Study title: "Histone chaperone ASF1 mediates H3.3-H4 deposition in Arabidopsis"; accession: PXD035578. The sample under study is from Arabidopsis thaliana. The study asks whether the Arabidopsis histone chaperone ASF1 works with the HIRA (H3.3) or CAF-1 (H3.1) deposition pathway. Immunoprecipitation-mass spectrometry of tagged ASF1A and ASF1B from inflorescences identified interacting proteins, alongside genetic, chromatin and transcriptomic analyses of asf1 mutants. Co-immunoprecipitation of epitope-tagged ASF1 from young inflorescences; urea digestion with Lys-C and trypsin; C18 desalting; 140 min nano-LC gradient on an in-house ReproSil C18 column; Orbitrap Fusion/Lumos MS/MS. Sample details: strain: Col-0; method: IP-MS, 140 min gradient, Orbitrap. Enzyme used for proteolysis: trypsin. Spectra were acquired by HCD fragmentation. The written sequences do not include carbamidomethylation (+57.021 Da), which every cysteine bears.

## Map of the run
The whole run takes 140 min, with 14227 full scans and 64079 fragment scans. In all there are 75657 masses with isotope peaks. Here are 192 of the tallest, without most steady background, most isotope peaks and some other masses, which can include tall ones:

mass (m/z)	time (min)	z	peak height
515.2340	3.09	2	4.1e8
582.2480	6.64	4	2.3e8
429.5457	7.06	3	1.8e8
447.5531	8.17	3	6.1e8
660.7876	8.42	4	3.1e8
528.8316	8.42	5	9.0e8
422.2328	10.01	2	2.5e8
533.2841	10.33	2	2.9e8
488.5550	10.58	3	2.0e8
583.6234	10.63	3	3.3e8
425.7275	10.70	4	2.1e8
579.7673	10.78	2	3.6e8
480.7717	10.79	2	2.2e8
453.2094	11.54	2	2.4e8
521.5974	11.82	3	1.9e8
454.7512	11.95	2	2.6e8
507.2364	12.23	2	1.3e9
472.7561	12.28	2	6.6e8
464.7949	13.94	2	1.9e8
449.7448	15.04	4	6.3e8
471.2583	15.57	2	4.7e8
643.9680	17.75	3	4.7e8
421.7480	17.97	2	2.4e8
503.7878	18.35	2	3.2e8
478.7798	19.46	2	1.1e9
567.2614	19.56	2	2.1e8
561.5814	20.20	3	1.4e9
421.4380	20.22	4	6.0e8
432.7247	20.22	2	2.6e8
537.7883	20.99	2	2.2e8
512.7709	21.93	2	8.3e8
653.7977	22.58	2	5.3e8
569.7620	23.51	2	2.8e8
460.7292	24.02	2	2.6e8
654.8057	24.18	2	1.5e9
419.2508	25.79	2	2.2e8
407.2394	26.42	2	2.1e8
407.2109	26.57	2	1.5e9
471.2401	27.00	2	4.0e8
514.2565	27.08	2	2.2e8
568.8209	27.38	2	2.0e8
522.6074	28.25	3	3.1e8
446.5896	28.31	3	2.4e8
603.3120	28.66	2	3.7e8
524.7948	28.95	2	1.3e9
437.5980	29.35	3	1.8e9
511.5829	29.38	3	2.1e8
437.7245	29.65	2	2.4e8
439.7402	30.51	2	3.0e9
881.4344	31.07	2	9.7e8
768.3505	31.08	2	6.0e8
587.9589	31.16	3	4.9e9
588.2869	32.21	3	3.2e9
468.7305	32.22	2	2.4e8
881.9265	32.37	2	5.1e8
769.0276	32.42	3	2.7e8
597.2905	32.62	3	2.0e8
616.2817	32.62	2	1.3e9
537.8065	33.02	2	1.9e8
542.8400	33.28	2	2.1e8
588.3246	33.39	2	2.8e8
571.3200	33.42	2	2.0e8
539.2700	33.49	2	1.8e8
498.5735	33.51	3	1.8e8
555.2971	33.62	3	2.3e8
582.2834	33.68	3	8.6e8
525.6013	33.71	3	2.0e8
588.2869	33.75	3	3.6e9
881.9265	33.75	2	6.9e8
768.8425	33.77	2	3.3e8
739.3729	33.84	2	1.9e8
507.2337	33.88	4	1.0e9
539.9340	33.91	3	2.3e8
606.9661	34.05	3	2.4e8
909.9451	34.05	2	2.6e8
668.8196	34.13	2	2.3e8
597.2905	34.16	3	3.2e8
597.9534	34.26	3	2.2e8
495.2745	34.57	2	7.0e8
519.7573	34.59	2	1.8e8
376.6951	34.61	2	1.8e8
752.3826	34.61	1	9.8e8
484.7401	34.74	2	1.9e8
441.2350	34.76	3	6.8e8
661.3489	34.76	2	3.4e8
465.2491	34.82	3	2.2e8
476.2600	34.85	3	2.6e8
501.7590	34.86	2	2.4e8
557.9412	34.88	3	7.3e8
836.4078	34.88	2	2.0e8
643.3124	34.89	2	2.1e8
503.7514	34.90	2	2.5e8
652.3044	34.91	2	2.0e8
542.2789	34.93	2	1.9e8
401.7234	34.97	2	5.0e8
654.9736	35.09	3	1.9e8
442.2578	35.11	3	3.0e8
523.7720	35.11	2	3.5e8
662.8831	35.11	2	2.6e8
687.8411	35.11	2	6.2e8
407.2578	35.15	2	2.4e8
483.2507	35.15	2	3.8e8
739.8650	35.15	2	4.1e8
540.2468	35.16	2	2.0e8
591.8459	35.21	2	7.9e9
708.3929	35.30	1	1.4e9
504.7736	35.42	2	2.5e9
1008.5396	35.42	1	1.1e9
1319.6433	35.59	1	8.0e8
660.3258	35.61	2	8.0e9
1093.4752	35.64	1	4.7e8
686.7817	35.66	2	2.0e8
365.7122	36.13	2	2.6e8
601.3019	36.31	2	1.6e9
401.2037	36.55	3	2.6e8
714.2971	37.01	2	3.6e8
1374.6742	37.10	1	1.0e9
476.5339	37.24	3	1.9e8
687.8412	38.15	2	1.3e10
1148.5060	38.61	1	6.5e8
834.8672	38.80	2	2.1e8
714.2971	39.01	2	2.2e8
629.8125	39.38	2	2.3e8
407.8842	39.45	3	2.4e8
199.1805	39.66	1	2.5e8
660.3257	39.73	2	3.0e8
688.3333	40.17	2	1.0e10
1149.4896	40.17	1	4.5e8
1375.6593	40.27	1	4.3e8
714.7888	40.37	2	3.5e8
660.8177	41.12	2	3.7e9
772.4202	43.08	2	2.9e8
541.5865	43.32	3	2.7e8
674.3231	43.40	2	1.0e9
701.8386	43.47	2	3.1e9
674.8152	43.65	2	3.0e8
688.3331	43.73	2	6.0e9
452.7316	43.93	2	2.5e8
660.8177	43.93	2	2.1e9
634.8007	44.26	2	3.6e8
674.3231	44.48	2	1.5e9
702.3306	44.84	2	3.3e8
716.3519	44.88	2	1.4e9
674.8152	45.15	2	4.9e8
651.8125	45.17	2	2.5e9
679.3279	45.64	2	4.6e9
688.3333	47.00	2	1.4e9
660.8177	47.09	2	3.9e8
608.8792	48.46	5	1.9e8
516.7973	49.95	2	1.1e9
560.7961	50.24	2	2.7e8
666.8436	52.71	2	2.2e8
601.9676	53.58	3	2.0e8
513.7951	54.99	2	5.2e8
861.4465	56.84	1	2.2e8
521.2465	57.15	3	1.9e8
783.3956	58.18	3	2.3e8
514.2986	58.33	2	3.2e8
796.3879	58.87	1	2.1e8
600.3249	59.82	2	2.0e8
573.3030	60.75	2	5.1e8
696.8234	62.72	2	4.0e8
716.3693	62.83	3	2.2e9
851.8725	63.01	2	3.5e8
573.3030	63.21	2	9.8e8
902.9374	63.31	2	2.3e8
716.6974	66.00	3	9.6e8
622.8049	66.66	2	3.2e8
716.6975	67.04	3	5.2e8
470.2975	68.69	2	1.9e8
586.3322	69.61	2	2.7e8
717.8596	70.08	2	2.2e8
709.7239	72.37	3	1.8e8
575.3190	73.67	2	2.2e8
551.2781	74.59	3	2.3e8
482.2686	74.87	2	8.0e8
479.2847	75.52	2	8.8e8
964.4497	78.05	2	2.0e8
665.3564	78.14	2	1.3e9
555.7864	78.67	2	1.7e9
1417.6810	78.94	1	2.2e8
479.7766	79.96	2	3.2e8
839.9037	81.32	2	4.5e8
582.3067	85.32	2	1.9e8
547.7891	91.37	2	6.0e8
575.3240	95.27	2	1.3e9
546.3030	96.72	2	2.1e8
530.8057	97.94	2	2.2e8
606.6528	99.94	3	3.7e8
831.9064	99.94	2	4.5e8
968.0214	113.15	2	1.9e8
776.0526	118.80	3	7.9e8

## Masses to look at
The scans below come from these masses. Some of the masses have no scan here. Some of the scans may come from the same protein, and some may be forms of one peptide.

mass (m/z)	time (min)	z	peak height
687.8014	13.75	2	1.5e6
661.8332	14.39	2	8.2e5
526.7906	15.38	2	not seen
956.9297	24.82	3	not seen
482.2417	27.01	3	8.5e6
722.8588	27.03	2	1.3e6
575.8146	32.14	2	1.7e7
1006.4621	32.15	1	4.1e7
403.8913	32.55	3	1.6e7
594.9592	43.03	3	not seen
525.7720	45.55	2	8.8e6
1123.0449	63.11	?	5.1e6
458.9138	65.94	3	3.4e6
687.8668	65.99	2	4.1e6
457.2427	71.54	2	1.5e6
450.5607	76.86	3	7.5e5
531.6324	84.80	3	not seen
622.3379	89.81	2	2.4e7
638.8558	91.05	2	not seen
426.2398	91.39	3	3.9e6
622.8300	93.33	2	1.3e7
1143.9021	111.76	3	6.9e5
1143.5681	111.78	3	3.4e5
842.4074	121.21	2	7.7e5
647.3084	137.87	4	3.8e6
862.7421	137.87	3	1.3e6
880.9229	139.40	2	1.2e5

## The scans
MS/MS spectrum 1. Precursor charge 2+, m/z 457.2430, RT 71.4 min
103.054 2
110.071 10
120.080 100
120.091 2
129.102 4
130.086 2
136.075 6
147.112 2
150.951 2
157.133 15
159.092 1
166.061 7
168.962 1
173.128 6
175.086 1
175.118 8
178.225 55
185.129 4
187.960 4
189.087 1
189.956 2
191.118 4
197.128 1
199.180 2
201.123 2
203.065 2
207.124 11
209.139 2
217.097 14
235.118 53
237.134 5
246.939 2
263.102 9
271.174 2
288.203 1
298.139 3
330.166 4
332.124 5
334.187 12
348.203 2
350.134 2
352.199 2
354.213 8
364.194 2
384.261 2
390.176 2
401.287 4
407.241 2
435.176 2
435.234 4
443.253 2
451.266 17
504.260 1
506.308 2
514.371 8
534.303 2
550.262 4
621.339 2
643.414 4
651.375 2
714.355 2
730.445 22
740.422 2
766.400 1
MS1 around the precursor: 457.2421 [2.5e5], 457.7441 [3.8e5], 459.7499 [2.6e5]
Likeliest peptide: FDSLPHVV
Confidence: 75%
Lower-ranked matches: something else (25%)
Labelled peaks: 110.07: imm. H; 120.08: imm. F; 263.10: b2; 332.12: b3-H2O; 334.19: int PHV; 348.20: int LPH; 350.13: b3; 354.21: y3; 435.23: int SLPH; 451.27: y4; 651.38: y6

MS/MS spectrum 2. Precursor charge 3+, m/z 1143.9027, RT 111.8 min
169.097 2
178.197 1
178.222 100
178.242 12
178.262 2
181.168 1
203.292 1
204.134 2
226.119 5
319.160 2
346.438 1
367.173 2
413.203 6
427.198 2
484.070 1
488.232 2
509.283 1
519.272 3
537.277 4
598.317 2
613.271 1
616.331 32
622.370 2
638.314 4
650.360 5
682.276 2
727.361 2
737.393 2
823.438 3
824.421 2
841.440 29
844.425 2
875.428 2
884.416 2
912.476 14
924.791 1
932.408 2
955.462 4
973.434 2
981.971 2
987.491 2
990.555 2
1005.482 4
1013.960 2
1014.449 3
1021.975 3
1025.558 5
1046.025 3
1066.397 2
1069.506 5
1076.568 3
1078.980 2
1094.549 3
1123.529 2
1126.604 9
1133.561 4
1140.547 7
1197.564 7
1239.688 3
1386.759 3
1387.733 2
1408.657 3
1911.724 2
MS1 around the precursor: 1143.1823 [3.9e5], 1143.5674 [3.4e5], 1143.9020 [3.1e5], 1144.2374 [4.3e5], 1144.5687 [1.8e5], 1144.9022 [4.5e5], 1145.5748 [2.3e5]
Likeliest peptide: HTGAGILSM[Oxidation]ANAGPNTNGSQFFITLAPQPSLDGK selected as M+1
Confidence: 98%
Labelled peaks: 169.10: int AP; 204.13: y2; 226.12: int PQ; 319.16: y3; 367.17: b4; 413.20: int PSLD; 509.28: a6; 519.27: y5; 537.28: b6; 598.32: y6-H2O; 616.33: y6; 638.31: int PQPSLD; 650.36: b7; 727.36: y7-NH3; 737.39: b8; 823.44: y8-H2O; 824.42: y8-NH3; 841.44: y8; 884.42: b9; 912.48: y9; 955.46: b10; 1021.98: b21++; 1025.56: y10; 1069.51: b11; 1123.53: b12-NH3; 1126.60: y11; 1133.56: b13-CH4SO; 1140.55: b12; 1197.56: b13; 1239.69: y12; 1386.76: y13; 1408.66: b15

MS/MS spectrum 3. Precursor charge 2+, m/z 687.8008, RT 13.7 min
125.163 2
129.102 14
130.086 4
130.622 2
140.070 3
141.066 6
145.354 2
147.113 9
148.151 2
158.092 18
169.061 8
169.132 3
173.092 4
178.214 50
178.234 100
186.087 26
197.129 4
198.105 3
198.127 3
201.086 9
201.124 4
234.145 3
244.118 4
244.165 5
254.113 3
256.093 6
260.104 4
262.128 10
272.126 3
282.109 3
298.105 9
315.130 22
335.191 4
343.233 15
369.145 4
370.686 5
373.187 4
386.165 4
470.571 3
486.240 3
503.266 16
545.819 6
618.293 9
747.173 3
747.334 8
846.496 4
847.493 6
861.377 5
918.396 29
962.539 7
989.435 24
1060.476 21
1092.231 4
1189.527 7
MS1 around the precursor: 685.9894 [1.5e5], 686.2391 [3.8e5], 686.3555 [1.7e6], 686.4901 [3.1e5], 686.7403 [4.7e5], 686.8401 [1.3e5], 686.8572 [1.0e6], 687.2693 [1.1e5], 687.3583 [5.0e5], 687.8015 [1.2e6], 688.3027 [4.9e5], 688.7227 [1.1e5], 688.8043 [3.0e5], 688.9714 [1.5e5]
Likeliest peptide: NAEAAGNEDCPVK
Confidence: 99%
Labelled peaks: 129.10: y1-H2O; 130.09: y1-NH3; 147.11: y1; 158.09: a2; 169.06: b2-NH3; 169.13: int PV-CO; 173.09: int AE-CO; 186.09: b2; 197.13: int PV; 201.09: int AE; 254.11: int AEA-H2O; 272.13: int AEA; 298.11: b3-NH3; 315.13: b3; 343.23: y3; 369.15: b4-NH3; 386.17: b4; 486.24: y4-NH3; 503.27: y4; 618.29: y5; 747.33: y6; 861.38: y7; 918.40: y8; 989.44: y9; 1060.48: y10; 1189.53: y11

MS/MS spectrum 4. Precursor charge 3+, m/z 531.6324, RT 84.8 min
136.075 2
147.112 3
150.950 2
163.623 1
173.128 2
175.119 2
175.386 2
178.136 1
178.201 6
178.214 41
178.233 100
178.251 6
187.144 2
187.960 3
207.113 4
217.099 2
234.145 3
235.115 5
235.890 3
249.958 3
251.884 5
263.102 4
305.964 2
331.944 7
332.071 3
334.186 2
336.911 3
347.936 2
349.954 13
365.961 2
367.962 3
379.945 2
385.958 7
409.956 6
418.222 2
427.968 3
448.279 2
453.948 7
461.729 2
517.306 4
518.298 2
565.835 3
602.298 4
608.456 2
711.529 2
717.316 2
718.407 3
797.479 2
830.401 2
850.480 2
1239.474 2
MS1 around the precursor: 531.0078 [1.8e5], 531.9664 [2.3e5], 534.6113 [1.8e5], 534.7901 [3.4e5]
Likeliest peptide: FDSLPHVVHILTSK
Confidence: 90%
Labelled peaks: 147.11: y1; 234.15: y2; 263.10: b2; 448.28: y4; 517.31: y9++; 565.84: y10++; 797.48: y7

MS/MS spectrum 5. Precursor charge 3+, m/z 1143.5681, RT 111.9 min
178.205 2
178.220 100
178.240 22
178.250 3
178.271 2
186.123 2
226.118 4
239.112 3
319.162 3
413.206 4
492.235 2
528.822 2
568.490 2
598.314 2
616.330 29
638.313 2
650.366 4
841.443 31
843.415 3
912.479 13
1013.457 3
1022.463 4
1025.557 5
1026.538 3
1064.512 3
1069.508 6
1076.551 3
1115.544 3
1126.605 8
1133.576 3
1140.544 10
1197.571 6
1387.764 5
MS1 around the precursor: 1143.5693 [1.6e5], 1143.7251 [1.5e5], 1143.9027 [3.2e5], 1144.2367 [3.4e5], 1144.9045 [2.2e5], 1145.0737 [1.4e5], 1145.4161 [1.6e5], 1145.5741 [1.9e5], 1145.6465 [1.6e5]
Likeliest peptide: HTGAGILSM[Oxidation]ANAGPNTNGSQFFITLAPQPSLDGK
Confidence: 90%
Labelled peaks: 186.12: y2-H2O; 226.12: int PQ; 239.11: b2; 319.16: y3; 413.21: int PSLD; 598.31: y6-H2O; 616.33: y6; 638.31: int PQPSLD; 650.37: b7; 841.44: y8; 912.48: y9; 1013.46: b21-NH3++; 1025.56: y10; 1069.51: b11; 1076.55: b12-CH4SO; 1126.61: y11; 1133.58: b13-CH4SO; 1140.54: b12; 1197.57: b13

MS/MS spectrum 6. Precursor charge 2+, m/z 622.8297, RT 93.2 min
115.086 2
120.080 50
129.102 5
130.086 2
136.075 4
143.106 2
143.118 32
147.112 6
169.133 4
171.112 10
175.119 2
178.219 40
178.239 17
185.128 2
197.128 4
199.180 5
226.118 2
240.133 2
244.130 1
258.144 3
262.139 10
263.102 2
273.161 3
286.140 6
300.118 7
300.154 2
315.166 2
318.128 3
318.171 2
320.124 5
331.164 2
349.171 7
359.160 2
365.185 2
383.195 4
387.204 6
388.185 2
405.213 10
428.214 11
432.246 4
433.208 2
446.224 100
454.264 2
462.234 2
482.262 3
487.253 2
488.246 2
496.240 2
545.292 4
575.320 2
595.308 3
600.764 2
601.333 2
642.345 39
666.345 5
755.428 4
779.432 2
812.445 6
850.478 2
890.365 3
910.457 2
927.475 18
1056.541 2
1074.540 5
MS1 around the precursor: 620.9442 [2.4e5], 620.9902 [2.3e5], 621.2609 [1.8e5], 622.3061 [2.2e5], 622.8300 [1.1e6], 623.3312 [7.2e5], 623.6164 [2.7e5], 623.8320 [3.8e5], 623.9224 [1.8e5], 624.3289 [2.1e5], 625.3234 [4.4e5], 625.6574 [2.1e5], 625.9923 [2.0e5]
Likeliest peptide: GIFN[Deamidated]GLPVPSDK
Confidence: 99%
Labelled peaks: 120.08: imm. F; 129.10: y1-H2O; 130.09: y1-NH3; 143.12: a2; 147.11: y1; 169.13: int PV-CO; 171.11: b2; 197.13: int PV; 244.13: y2-H2O; 262.14: y2; 263.10: int FN[Deamidated]; 286.14: int N[Deamidated]GL; 300.12: int PSD; 320.12: int FN[Deamidated]G; 331.16: y3-H2O; 349.17: y3; 383.20: int N[Deamidated]GLP; 405.21: a4; 428.21: y4-H2O; 433.21: b4; 446.22: y4; 496.24: int PVPSD; 545.29: y5; 642.35: y6; 755.43: y7; 812.45: y8; 910.46: y9-NH3; 927.48: y9; 1056.54: y10-H2O; 1074.54: y10

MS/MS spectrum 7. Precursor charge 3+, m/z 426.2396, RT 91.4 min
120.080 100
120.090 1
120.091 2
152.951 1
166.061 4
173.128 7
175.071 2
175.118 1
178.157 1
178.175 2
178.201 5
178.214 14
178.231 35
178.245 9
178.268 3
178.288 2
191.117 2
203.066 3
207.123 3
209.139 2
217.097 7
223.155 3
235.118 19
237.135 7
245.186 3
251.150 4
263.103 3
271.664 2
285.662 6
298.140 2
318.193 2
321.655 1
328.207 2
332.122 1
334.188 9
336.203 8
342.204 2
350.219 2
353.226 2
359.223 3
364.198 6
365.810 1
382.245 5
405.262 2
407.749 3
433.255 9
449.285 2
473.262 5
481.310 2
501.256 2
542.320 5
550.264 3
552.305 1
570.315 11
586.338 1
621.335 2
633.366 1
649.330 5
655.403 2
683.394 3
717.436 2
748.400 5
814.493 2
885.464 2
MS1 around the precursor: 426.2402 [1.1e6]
Relative to scan 4, the neutral mass is about 316.18 Da lighter. Shared peaks include that scan's b2. Shifted by that mass, divided by the ion's charge: that scan's y7 to 481.31 (y4 here), y9++ to 359.22 (y6++ here), y10++ to 407.75 (y7++ here).
Likeliest peptide: FDSLPHVVHIL
Confidence: 80%
Lower-ranked matches: something else (20%)
Labelled peaks: 120.08: imm. F; 245.19: y2; 263.10: b2; 332.12: b3-H2O; 334.19: int PHV; 336.20: int HVV; 350.22: int VHI; 359.22: y6++; 382.25: y3; 407.75: y7++; 433.26: int PHVV; 449.29: int VVHI; 473.26: int HVVH; 481.31: y4; 570.32: int PHVVH; 683.39: int PHVVHI; 717.44: y6; 814.49: y7

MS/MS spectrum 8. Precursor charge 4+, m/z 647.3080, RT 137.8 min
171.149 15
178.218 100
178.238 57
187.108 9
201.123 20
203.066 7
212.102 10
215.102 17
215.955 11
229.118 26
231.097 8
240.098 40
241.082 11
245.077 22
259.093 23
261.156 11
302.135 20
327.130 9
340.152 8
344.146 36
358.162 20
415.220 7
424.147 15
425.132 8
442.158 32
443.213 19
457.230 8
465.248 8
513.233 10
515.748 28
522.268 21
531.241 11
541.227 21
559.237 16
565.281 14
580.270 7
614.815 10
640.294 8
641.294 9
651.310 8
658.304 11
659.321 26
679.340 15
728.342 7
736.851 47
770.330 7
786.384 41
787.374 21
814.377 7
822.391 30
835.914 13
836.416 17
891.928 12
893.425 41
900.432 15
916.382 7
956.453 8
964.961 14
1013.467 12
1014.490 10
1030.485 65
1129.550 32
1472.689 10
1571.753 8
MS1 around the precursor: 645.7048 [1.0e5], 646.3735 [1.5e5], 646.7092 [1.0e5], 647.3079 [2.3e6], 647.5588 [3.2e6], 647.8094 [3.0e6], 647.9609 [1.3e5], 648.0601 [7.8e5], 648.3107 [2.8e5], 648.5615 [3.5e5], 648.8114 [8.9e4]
Likeliest peptide: EQSDVVEEVVDEVVHAYHGGFNK
Confidence: 99%
Labelled peaks: 187.11: int DV-CO; 201.12: int VE-CO; 203.07: int SD; 215.10: int DV; 229.12: int VE; 231.10: int EE-CO; 240.10: b2-H2O; 241.08: b2-NH3; 245.08: int DE; 259.09: int EE; 261.16: y2; 302.14: int SDV; 327.13: b3-H2O; 340.15: int VEE-H2O; 344.15: int VDE; 358.16: int VEE; 442.16: b4-H2O; 443.21: int DVVE; 457.23: int VVEE; 465.25: y4; 515.75: y9++; 522.27: y5; 531.24: a5; 541.23: b5-H2O; 559.24: b5; 565.28: y10++; 614.82: y11++; 640.29: b6-H2O; 658.30: b6; 659.32: y6; 679.34: y12++; 728.34: y13-NH3++; 736.85: y13++; 770.33: b7-NH3; 786.38: y14++; 822.39: y7; 835.91: y15++; 836.42: y15++ iso1; 891.93: y16-NH3++; 893.43: y8; 900.43: y16++; 916.38: b8; 956.45: y17-NH3++; 964.96: y17++; 1013.47: y9-NH3; 1014.49: y18++; 1030.49: y9; 1129.55: y10; 1472.69: y13; 1571.75: y14

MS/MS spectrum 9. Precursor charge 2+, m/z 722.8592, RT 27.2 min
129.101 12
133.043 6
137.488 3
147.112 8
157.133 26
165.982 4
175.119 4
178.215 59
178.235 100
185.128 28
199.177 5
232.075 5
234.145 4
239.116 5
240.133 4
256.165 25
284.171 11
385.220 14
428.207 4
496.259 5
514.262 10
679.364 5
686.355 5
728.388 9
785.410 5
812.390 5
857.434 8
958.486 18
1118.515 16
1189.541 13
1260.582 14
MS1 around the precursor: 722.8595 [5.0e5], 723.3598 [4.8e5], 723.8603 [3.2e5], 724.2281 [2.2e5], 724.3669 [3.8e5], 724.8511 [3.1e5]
Likeliest peptide: AIAACTETIETHK
Confidence: 99%
Labelled peaks: 129.10: y1-H2O; 133.04: imm. C(cam); 147.11: y1; 157.13: a2; 185.13: b2; 232.08: int AC; 239.12: int TH; 256.17: b3; 284.17: y2; 385.22: y3; 514.26: y4; 728.39: y6; 857.43: y7; 958.49: y8; 1118.52: y9; 1189.54: y10; 1260.58: y11

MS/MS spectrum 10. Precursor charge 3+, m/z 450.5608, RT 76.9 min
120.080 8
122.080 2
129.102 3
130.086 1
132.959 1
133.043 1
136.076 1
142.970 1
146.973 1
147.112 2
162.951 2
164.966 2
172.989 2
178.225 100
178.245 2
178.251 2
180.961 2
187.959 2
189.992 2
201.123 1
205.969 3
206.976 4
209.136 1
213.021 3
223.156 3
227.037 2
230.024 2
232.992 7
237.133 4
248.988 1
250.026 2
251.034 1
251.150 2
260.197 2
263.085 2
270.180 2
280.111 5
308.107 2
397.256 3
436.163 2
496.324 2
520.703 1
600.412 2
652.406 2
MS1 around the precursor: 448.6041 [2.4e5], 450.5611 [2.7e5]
Likeliest peptide: CFQFDGVVHIK
Confidence: 90%
Labelled peaks: 120.08: imm. F; 129.10: y1-H2O; 130.09: y1-NH3; 133.04: a1; 147.11: y1; 260.20: y2; 280.11: a2; 308.11: b2; 397.26: y3; 436.16: b3; 496.32: y4

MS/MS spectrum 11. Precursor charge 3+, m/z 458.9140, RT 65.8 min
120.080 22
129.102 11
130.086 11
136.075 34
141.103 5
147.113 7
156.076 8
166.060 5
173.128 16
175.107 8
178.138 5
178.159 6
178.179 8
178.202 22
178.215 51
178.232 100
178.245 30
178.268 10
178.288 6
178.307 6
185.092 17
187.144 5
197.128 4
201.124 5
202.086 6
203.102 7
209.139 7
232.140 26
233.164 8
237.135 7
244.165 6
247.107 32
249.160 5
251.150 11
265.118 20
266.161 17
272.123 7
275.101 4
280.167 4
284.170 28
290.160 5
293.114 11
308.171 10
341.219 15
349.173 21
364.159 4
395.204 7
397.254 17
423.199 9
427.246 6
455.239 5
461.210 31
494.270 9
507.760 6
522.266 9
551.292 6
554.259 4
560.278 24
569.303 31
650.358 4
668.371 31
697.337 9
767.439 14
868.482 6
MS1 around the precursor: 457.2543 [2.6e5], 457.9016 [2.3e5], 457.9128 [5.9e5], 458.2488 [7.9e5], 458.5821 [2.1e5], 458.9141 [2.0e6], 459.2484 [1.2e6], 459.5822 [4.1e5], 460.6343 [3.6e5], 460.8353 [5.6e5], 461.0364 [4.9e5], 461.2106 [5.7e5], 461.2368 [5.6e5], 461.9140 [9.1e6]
Likeliest peptide: EYITTVVGDIHK
Confidence: 99%
Labelled peaks: 129.10: y1-H2O; 130.09: y1-NH3; 136.08: imm. Y; 147.11: y1; 265.12: a2; 266.16: y2-H2O; 272.12: int VGD; 275.10: b2-H2O; 284.17: y2; 293.11: b2; 397.25: y3; 423.20: int GDIH; 494.27: y4-H2O; 551.29: y5-H2O; 569.30: y5; 650.36: y6-H2O; 668.37: y6; 767.44: y7; 868.48: y8

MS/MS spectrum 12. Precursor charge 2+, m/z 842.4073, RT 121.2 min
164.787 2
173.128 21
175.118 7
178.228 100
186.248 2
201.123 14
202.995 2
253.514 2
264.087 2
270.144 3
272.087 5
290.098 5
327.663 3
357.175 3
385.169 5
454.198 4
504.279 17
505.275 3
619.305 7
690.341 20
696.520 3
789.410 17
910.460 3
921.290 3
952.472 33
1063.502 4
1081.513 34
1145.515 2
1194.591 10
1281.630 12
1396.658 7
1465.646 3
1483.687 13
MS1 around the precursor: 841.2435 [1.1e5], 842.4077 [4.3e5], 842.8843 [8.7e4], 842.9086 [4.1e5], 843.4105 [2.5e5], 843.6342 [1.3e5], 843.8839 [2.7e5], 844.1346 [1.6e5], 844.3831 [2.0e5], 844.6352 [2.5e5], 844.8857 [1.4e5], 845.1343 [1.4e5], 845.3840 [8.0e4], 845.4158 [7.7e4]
Likeliest peptide: SLSDSLEYVADSIER
Confidence: 99%
Labelled peaks: 173.13: a2; 175.12: y1; 201.12: b2; 270.14: b3-H2O; 272.09: int SDS-H2O; 290.10: int SDS; 385.17: b4-H2O; 504.28: y4; 619.31: y5; 690.34: y6; 789.41: y7; 952.47: y8; 1063.50: y9-H2O; 1081.51: y9; 1194.59: y10; 1281.63: y11; 1396.66: y12; 1483.69: y13

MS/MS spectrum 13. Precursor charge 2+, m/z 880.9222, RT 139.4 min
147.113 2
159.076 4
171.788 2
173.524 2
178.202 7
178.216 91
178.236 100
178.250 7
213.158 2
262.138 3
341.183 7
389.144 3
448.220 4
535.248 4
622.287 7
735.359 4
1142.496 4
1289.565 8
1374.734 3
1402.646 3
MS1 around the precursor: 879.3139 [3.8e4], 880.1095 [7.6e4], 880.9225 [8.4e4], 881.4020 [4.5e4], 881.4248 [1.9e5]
Likeliest peptide: SAISLFDEYLSSWDK
Confidence: 99%
Labelled peaks: 147.11: y1; 159.08: b2; 262.14: y2; 341.18: b4-H2O; 448.22: y3; 535.25: y4; 622.29: y5; 735.36: y6; 1142.50: y9; 1289.57: y10; 1402.65: y11

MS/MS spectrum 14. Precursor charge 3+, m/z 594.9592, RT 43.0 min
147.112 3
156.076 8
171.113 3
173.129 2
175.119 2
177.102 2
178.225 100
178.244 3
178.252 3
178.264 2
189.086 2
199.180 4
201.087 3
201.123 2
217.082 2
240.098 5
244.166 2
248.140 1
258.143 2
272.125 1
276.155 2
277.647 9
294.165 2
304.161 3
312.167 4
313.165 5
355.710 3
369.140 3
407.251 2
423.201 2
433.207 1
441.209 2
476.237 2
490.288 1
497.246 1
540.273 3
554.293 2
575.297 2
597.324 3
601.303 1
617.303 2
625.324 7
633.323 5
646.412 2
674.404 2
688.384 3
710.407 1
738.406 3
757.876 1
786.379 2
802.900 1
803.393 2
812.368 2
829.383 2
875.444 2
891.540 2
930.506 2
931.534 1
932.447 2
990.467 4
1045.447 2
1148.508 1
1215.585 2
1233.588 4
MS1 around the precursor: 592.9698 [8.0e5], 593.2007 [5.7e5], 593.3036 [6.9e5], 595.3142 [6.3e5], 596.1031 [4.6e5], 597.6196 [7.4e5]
Likeliest peptide: RHLM[Oxidation]AISEGTMVEGVH
Confidence: 99%
Labelled peaks: 156.08: y1; 276.16: b2-H2O; 277.65: b4++; 294.17: b2; 304.16: b5-H2O++; 312.17: y3; 313.17: b5++; 407.25: b3; 423.20: y4-H2O; 441.21: y4; 490.29: b4-CH4SO; 497.25: b9-H2O++; 540.27: y5; 554.29: b4; 597.32: a5; 625.32: b5; 674.40: b6-CH4SO; 710.41: a6; 738.41: b6; 829.38: y8

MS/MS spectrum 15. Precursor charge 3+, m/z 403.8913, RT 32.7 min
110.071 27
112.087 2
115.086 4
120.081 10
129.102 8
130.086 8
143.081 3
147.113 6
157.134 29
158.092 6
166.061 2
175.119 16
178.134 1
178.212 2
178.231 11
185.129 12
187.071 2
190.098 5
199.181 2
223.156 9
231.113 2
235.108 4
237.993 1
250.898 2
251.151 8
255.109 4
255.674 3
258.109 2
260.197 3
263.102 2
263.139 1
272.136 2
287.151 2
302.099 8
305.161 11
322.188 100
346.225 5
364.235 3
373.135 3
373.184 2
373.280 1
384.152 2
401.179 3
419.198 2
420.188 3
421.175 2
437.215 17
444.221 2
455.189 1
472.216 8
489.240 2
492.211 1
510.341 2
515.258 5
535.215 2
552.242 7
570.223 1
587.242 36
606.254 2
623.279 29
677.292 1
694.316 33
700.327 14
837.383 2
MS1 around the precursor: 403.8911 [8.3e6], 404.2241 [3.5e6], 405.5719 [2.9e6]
Likeliest peptide: DREADIHILK
Confidence: 99%
Labelled peaks: 110.07: imm. H; 112.09: imm. R-NH3; 129.10: y1-H2O; 130.09: y1-NH3; 147.11: y1; 255.11: b2-NH3; 255.67: y4++; 260.20: y2; 272.14: b2; 364.24: int IHI; 373.18: a3; 373.28: y3; 384.15: b3-NH3; 401.18: b3; 419.20: b7++; 437.22: int ADIH; 444.22: a4; 455.19: b4-NH3; 472.22: b4; 510.34: y4; 587.24: b5; 700.33: b6; 837.38: b7

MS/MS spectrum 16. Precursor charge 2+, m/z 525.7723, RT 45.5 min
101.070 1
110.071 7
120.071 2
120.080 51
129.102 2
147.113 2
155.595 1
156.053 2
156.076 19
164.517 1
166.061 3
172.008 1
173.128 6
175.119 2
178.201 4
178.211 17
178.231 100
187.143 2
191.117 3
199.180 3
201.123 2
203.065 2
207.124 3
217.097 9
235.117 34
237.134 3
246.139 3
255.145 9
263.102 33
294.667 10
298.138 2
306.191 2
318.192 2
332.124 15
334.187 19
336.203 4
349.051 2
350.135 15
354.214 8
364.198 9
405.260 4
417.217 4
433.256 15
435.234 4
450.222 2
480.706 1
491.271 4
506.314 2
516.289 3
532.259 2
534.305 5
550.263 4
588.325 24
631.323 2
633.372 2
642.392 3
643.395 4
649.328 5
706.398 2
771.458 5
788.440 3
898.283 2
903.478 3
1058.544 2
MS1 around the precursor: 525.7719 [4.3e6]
Compared with scan 4, the neutral mass is about 542.35 Da lighter. The peaks in common include that scan's b2. Moved by the same mass, divided by the ion's charge: that scan's y9++ to 246.14 (y4++ here), y10++ to 294.67 (y5++ here).
Likeliest peptide: FDSLPHVVH
Confidence: 99%
Labelled peaks: 110.07: imm. H; 120.08: imm. F; 156.08: y1; 237.13: y2-H2O; 246.14: y4++; 255.15: y2; 263.10: b2; 294.67: y5++; 332.12: b3-H2O; 334.19: int PHV; 336.20: y3-H2O; 350.14: b3; 354.21: y3; 433.26: int PHVV; 435.23: int SLPH; 491.27: y4; 588.33: y5; 788.44: y7

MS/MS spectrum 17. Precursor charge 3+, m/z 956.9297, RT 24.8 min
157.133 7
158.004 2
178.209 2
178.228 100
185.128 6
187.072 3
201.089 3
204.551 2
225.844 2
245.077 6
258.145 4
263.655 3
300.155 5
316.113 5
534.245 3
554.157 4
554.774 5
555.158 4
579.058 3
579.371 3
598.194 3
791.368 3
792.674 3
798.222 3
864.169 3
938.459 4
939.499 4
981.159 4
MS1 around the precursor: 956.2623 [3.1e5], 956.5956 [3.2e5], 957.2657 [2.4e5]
Likeliest peptide: no confident match

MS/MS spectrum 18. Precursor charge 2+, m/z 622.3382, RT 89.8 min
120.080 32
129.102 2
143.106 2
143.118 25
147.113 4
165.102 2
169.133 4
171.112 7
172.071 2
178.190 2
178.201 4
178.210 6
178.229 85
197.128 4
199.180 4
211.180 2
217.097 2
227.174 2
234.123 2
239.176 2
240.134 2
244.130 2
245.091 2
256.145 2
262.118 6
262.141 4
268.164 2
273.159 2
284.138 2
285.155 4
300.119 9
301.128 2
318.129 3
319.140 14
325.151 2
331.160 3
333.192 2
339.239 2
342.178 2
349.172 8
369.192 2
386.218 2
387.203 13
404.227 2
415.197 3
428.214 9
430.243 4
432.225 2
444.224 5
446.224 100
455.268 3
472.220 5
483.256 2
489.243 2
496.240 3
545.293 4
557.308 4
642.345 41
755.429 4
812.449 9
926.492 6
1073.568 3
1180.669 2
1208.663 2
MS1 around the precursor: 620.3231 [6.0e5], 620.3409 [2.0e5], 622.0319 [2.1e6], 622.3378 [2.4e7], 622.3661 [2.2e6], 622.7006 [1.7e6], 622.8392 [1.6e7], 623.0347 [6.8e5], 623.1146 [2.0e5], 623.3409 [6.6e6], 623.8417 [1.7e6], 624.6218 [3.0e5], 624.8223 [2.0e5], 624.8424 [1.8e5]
Against scan 6, this peptide measures about 0.98 Da lighter. Recurring here: scan 6's y1, y2, y3, y4, y5, y6, y7 and y8. Moved by the same mass: that scan's b4 to 432.23, y9 to 926.49, y10 to 1073.57.
Likeliest peptide: GIFNGLPVPSDK
Confidence: 99%
Labelled peaks: 120.08: imm. F; 129.10: y1-H2O; 143.12: a2; 147.11: y1; 169.13: int PV-CO; 171.11: b2; 172.07: int NG; 197.13: int PV; 234.12: int FN-CO; 244.13: y2-H2O; 262.12: int FN; 262.14: y2; 268.16: int GLP; 285.16: int NGL; 300.12: int PSD; 319.14: int FNG; 331.16: y3-H2O; 349.17: y3; 404.23: a4; 415.20: b4-NH3; 428.21: y4-H2O; 432.23: b4; 446.22: y4; 472.22: b5-NH3; 489.24: b5; 496.24: int PVPSD; 545.29: y5; 642.35: y6; 755.43: y7; 812.45: y8; 926.49: y9; 1073.57: y10

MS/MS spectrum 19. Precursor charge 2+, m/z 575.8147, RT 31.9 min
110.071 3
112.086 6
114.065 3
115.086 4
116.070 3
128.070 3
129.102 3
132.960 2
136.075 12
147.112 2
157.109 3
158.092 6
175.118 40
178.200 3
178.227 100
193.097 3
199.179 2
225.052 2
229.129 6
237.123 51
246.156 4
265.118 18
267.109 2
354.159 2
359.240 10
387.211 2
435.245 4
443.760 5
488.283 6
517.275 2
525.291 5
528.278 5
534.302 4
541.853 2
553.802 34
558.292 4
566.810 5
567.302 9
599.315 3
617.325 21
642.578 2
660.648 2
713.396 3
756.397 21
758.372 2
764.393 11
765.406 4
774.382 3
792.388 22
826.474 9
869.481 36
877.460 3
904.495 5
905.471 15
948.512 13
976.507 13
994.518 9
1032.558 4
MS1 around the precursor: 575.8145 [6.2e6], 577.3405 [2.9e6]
Likeliest peptide: TYLREELAR
Confidence: 99%
Labelled peaks: 112.09: imm. R-NH3; 136.08: imm. Y; 157.11: y1-H2O; 158.09: y1-NH3; 175.12: y1; 229.13: y2-NH3; 237.12: a2; 246.16: y2; 265.12: b2; 359.24: y3; 435.25: y7-NH3++; 443.76: y7++; 488.28: y4; 517.28: b4-NH3; 525.29: y8++; 528.28: int LREE; 534.30: b4; 566.81: precursor-H2O++; 567.30: precursor-NH3++; 599.32: y5-H2O; 617.33: y5; 756.40: y6-NH3; 764.39: a6; 774.38: b6-H2O; 792.39: b6; 869.48: y7-NH3; 905.47: b7; 948.51: a8; 976.51: b8

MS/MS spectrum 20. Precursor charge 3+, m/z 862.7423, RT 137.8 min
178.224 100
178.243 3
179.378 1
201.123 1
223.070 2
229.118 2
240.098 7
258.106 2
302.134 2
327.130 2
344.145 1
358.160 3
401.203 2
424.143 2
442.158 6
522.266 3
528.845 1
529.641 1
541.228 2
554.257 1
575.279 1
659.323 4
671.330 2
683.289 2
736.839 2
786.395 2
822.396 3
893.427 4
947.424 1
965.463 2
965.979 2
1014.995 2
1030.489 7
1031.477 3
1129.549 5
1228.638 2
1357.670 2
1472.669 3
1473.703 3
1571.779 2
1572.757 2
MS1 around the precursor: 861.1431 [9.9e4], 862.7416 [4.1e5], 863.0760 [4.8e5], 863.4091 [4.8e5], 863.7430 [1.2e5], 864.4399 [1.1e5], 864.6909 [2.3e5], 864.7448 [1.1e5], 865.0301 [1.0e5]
Same neutral mass as scan 8, in a different charge state and at about the same time. Shared peaks include scan 8's y7, y8, y9, y10, y13, y13++, y14 and y14++.
Likeliest peptide: EQSDVVEEVVDEVVHAYHGGFNK
Confidence: 99%
Labelled peaks: 240.10: b2-H2O; 258.11: b2; 302.13: int SDV; 327.13: b3-H2O; 344.15: int VDE; 358.16: int VEE; 401.20: int SDVV; 442.16: b4-H2O; 522.27: y5; 541.23: b5-H2O; 659.32: y6; 736.84: y13++; 786.40: y14++; 822.40: y7; 893.43: y8; 1030.49: y9; 1129.55: y10; 1228.64: y11; 1357.67: y12; 1472.67: y13; 1571.78: y14

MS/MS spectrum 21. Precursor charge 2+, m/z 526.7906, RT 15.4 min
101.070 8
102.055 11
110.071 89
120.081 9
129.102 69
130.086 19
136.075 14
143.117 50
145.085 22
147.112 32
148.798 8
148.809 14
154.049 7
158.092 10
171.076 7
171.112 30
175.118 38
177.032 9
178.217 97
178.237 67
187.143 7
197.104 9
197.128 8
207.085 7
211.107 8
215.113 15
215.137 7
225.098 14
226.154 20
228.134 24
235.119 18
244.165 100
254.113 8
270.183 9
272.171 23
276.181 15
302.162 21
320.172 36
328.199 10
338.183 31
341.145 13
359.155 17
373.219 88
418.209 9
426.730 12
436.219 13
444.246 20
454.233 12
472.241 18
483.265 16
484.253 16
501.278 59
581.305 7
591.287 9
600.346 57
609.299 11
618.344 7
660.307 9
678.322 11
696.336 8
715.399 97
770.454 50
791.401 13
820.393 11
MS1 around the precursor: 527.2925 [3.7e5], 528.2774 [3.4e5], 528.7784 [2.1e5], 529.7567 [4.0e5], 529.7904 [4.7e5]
Likeliest peptide: LSHPSSSLPK
Confidence: 99%
Labelled peaks: 110.07: imm. H; 129.10: y1-H2O; 130.09: y1-NH3; 147.11: y1; 226.15: y2-H2O; 244.17: y2; 320.17: b3-H2O; 338.18: b3; 359.16: int PSSS; 426.73: y8++; 472.24: int PSSSL; 581.31: a6; 591.29: b6-H2O; 609.30: b6; 618.34: y6; 678.32: b7-H2O; 696.34: b7; 715.40: y7; 791.40: b8-H2O

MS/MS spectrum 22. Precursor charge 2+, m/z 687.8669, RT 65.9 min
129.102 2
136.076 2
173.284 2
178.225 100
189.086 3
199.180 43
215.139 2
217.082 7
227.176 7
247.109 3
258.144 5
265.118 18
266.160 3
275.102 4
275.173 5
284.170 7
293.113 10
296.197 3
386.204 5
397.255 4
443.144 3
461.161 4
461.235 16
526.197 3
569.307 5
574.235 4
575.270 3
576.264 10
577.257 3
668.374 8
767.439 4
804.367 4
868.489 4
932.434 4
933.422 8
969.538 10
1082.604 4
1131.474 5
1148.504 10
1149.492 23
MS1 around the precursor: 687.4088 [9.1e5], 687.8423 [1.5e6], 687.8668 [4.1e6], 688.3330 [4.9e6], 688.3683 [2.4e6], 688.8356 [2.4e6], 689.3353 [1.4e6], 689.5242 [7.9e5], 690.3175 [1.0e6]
The same neutral mass as scan 11, at another charge and at about the same time. Shared peaks include that scan's b2, y2, y3, y5, y6, y7 and y8.
Likeliest peptide: EYITTVVGDIHK
Confidence: 99%
Labelled peaks: 129.10: y1-H2O; 136.08: imm. Y; 265.12: a2; 266.16: y2-H2O; 275.10: b2-H2O; 284.17: y2; 293.11: b2; 397.26: y3; 569.31: y5; 668.37: y6; 767.44: y7; 868.49: y8; 969.54: y9

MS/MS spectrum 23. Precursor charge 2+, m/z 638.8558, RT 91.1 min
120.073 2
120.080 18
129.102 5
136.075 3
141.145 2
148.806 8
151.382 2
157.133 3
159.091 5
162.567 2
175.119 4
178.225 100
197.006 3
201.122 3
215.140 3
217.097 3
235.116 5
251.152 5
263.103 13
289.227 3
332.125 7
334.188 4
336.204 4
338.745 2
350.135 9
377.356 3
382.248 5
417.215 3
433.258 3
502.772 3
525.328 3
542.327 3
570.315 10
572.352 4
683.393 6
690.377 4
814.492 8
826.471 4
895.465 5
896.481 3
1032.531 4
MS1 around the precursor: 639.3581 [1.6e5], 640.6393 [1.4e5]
Against scan 16, this peptide measures about 226.17 Da heavier. The peaks in common include scan 16's b2 and b3. Moved by the same mass: that scan's y1 to 382.25 (y3 here), y5 to 814.49 (y7 here).
Likeliest peptide: FDSLPHVVHIL
Confidence: 99%
Labelled peaks: 120.08: imm. F; 263.10: b2; 332.13: b3-H2O; 334.19: int PHV; 336.20: int HVV; 350.14: b3; 382.25: y3; 433.26: int PHVV; 570.32: int PHVVH; 814.49: y7; 895.47: b8; 1032.53: b9

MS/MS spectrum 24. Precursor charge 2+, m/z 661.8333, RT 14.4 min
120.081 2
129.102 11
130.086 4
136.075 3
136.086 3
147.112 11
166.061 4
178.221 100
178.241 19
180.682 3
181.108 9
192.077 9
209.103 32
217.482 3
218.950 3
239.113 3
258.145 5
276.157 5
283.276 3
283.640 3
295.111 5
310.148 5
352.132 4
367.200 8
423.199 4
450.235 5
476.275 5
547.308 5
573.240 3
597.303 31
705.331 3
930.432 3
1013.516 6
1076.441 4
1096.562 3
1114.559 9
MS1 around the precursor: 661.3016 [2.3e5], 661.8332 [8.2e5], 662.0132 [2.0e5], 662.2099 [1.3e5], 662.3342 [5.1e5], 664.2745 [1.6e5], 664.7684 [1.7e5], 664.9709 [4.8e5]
Likeliest peptide: AHTTTYTATVEK
Confidence: 99%
Labelled peaks: 129.10: y1-H2O; 130.09: y1-NH3; 136.08: imm. Y; 147.11: y1; 181.11: a2; 209.10: b2; 258.15: y2-H2O; 276.16: y2; 310.15: b3; 476.28: y4; 547.31: y5; 930.43: b9-H2O; 1013.52: y9; 1096.56: y10-H2O; 1114.56: y10

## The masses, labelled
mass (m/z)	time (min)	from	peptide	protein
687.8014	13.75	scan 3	NAEAAGNEDCPVK	At2g40290
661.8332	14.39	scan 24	AHTTTYTATVEK	SEC8
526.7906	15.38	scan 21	LSHPSSSLPK	SVR1
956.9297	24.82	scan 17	unknown	-
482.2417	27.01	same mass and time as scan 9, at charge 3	AIAACTETIETHK	At2g40290
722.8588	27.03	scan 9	AIAACTETIETHK	At2g40290
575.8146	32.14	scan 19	TYLREELAR	SEC8
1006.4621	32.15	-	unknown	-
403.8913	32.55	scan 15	DREADIHILK	SEC8
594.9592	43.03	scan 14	RHLM[Oxidation]AISEGTMVEGVH	SVR1
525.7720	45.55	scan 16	FDSLPHVVH	SEC8
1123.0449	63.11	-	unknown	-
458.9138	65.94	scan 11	EYITTVVGDIHK	SVR1
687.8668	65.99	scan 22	EYITTVVGDIHK	SVR1
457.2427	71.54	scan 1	FDSLPHVV (uncertain)	SEC8, if the peptide is right
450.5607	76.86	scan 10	CFQFDGVVHIK	At2g40290
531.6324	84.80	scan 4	FDSLPHVVHILTSK	SEC8
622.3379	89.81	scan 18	GIFNGLPVPSDK	SEC8
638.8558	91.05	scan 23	FDSLPHVVHIL	SEC8
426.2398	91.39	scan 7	FDSLPHVVHIL (uncertain)	SEC8, if the peptide is right
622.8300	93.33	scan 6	GIFN[Deamidated]GLPVPSDK	SEC8
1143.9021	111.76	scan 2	HTGAGILSM[Oxidation]ANAGPNTNGSQFFITLAPQPSLDGK selected as M+1	CYP18-2
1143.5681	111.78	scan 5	HTGAGILSM[Oxidation]ANAGPNTNGSQFFITLAPQPSLDGK	CYP18-2
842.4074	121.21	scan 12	SLSDSLEYVADSIER	SEC8
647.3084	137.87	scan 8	EQSDVVEEVVDEVVHAYHGGFNK	SEC8
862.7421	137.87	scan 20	EQSDVVEEVVDEVVHAYHGGFNK	SEC8
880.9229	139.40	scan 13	SAISLFDEYLSSWDK	SVR1

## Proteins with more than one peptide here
- Scans 3, 9 and 10: 3 peptides of Eukaryotic translation initiation factor 2 subunit alpha homolog (At2g40290, Q9SIZ2). These scans cover residues 215-225, 230-242 and 270-282 of its 344 residues.
- Scans 4, 6, 8, 12, 15, 16, 18, 19, 20, 23 and 24: 9 peptides of Exocyst complex component SEC8 (SEC8, Q93YU5). These scans cover residues 2-22, 32-78, 680-691 and 820-834 of its 1053 residues. Scans 1 and 7 may belong here too.
- Scans 11, 13, 14, 21 and 22: 4 peptides of Putative ribosomal large subunit pseudouridine synthase SVR1, chloroplastic (SVR1, Q8L960). These scans cover residues 243-257 and 293-330 of its 410 residues.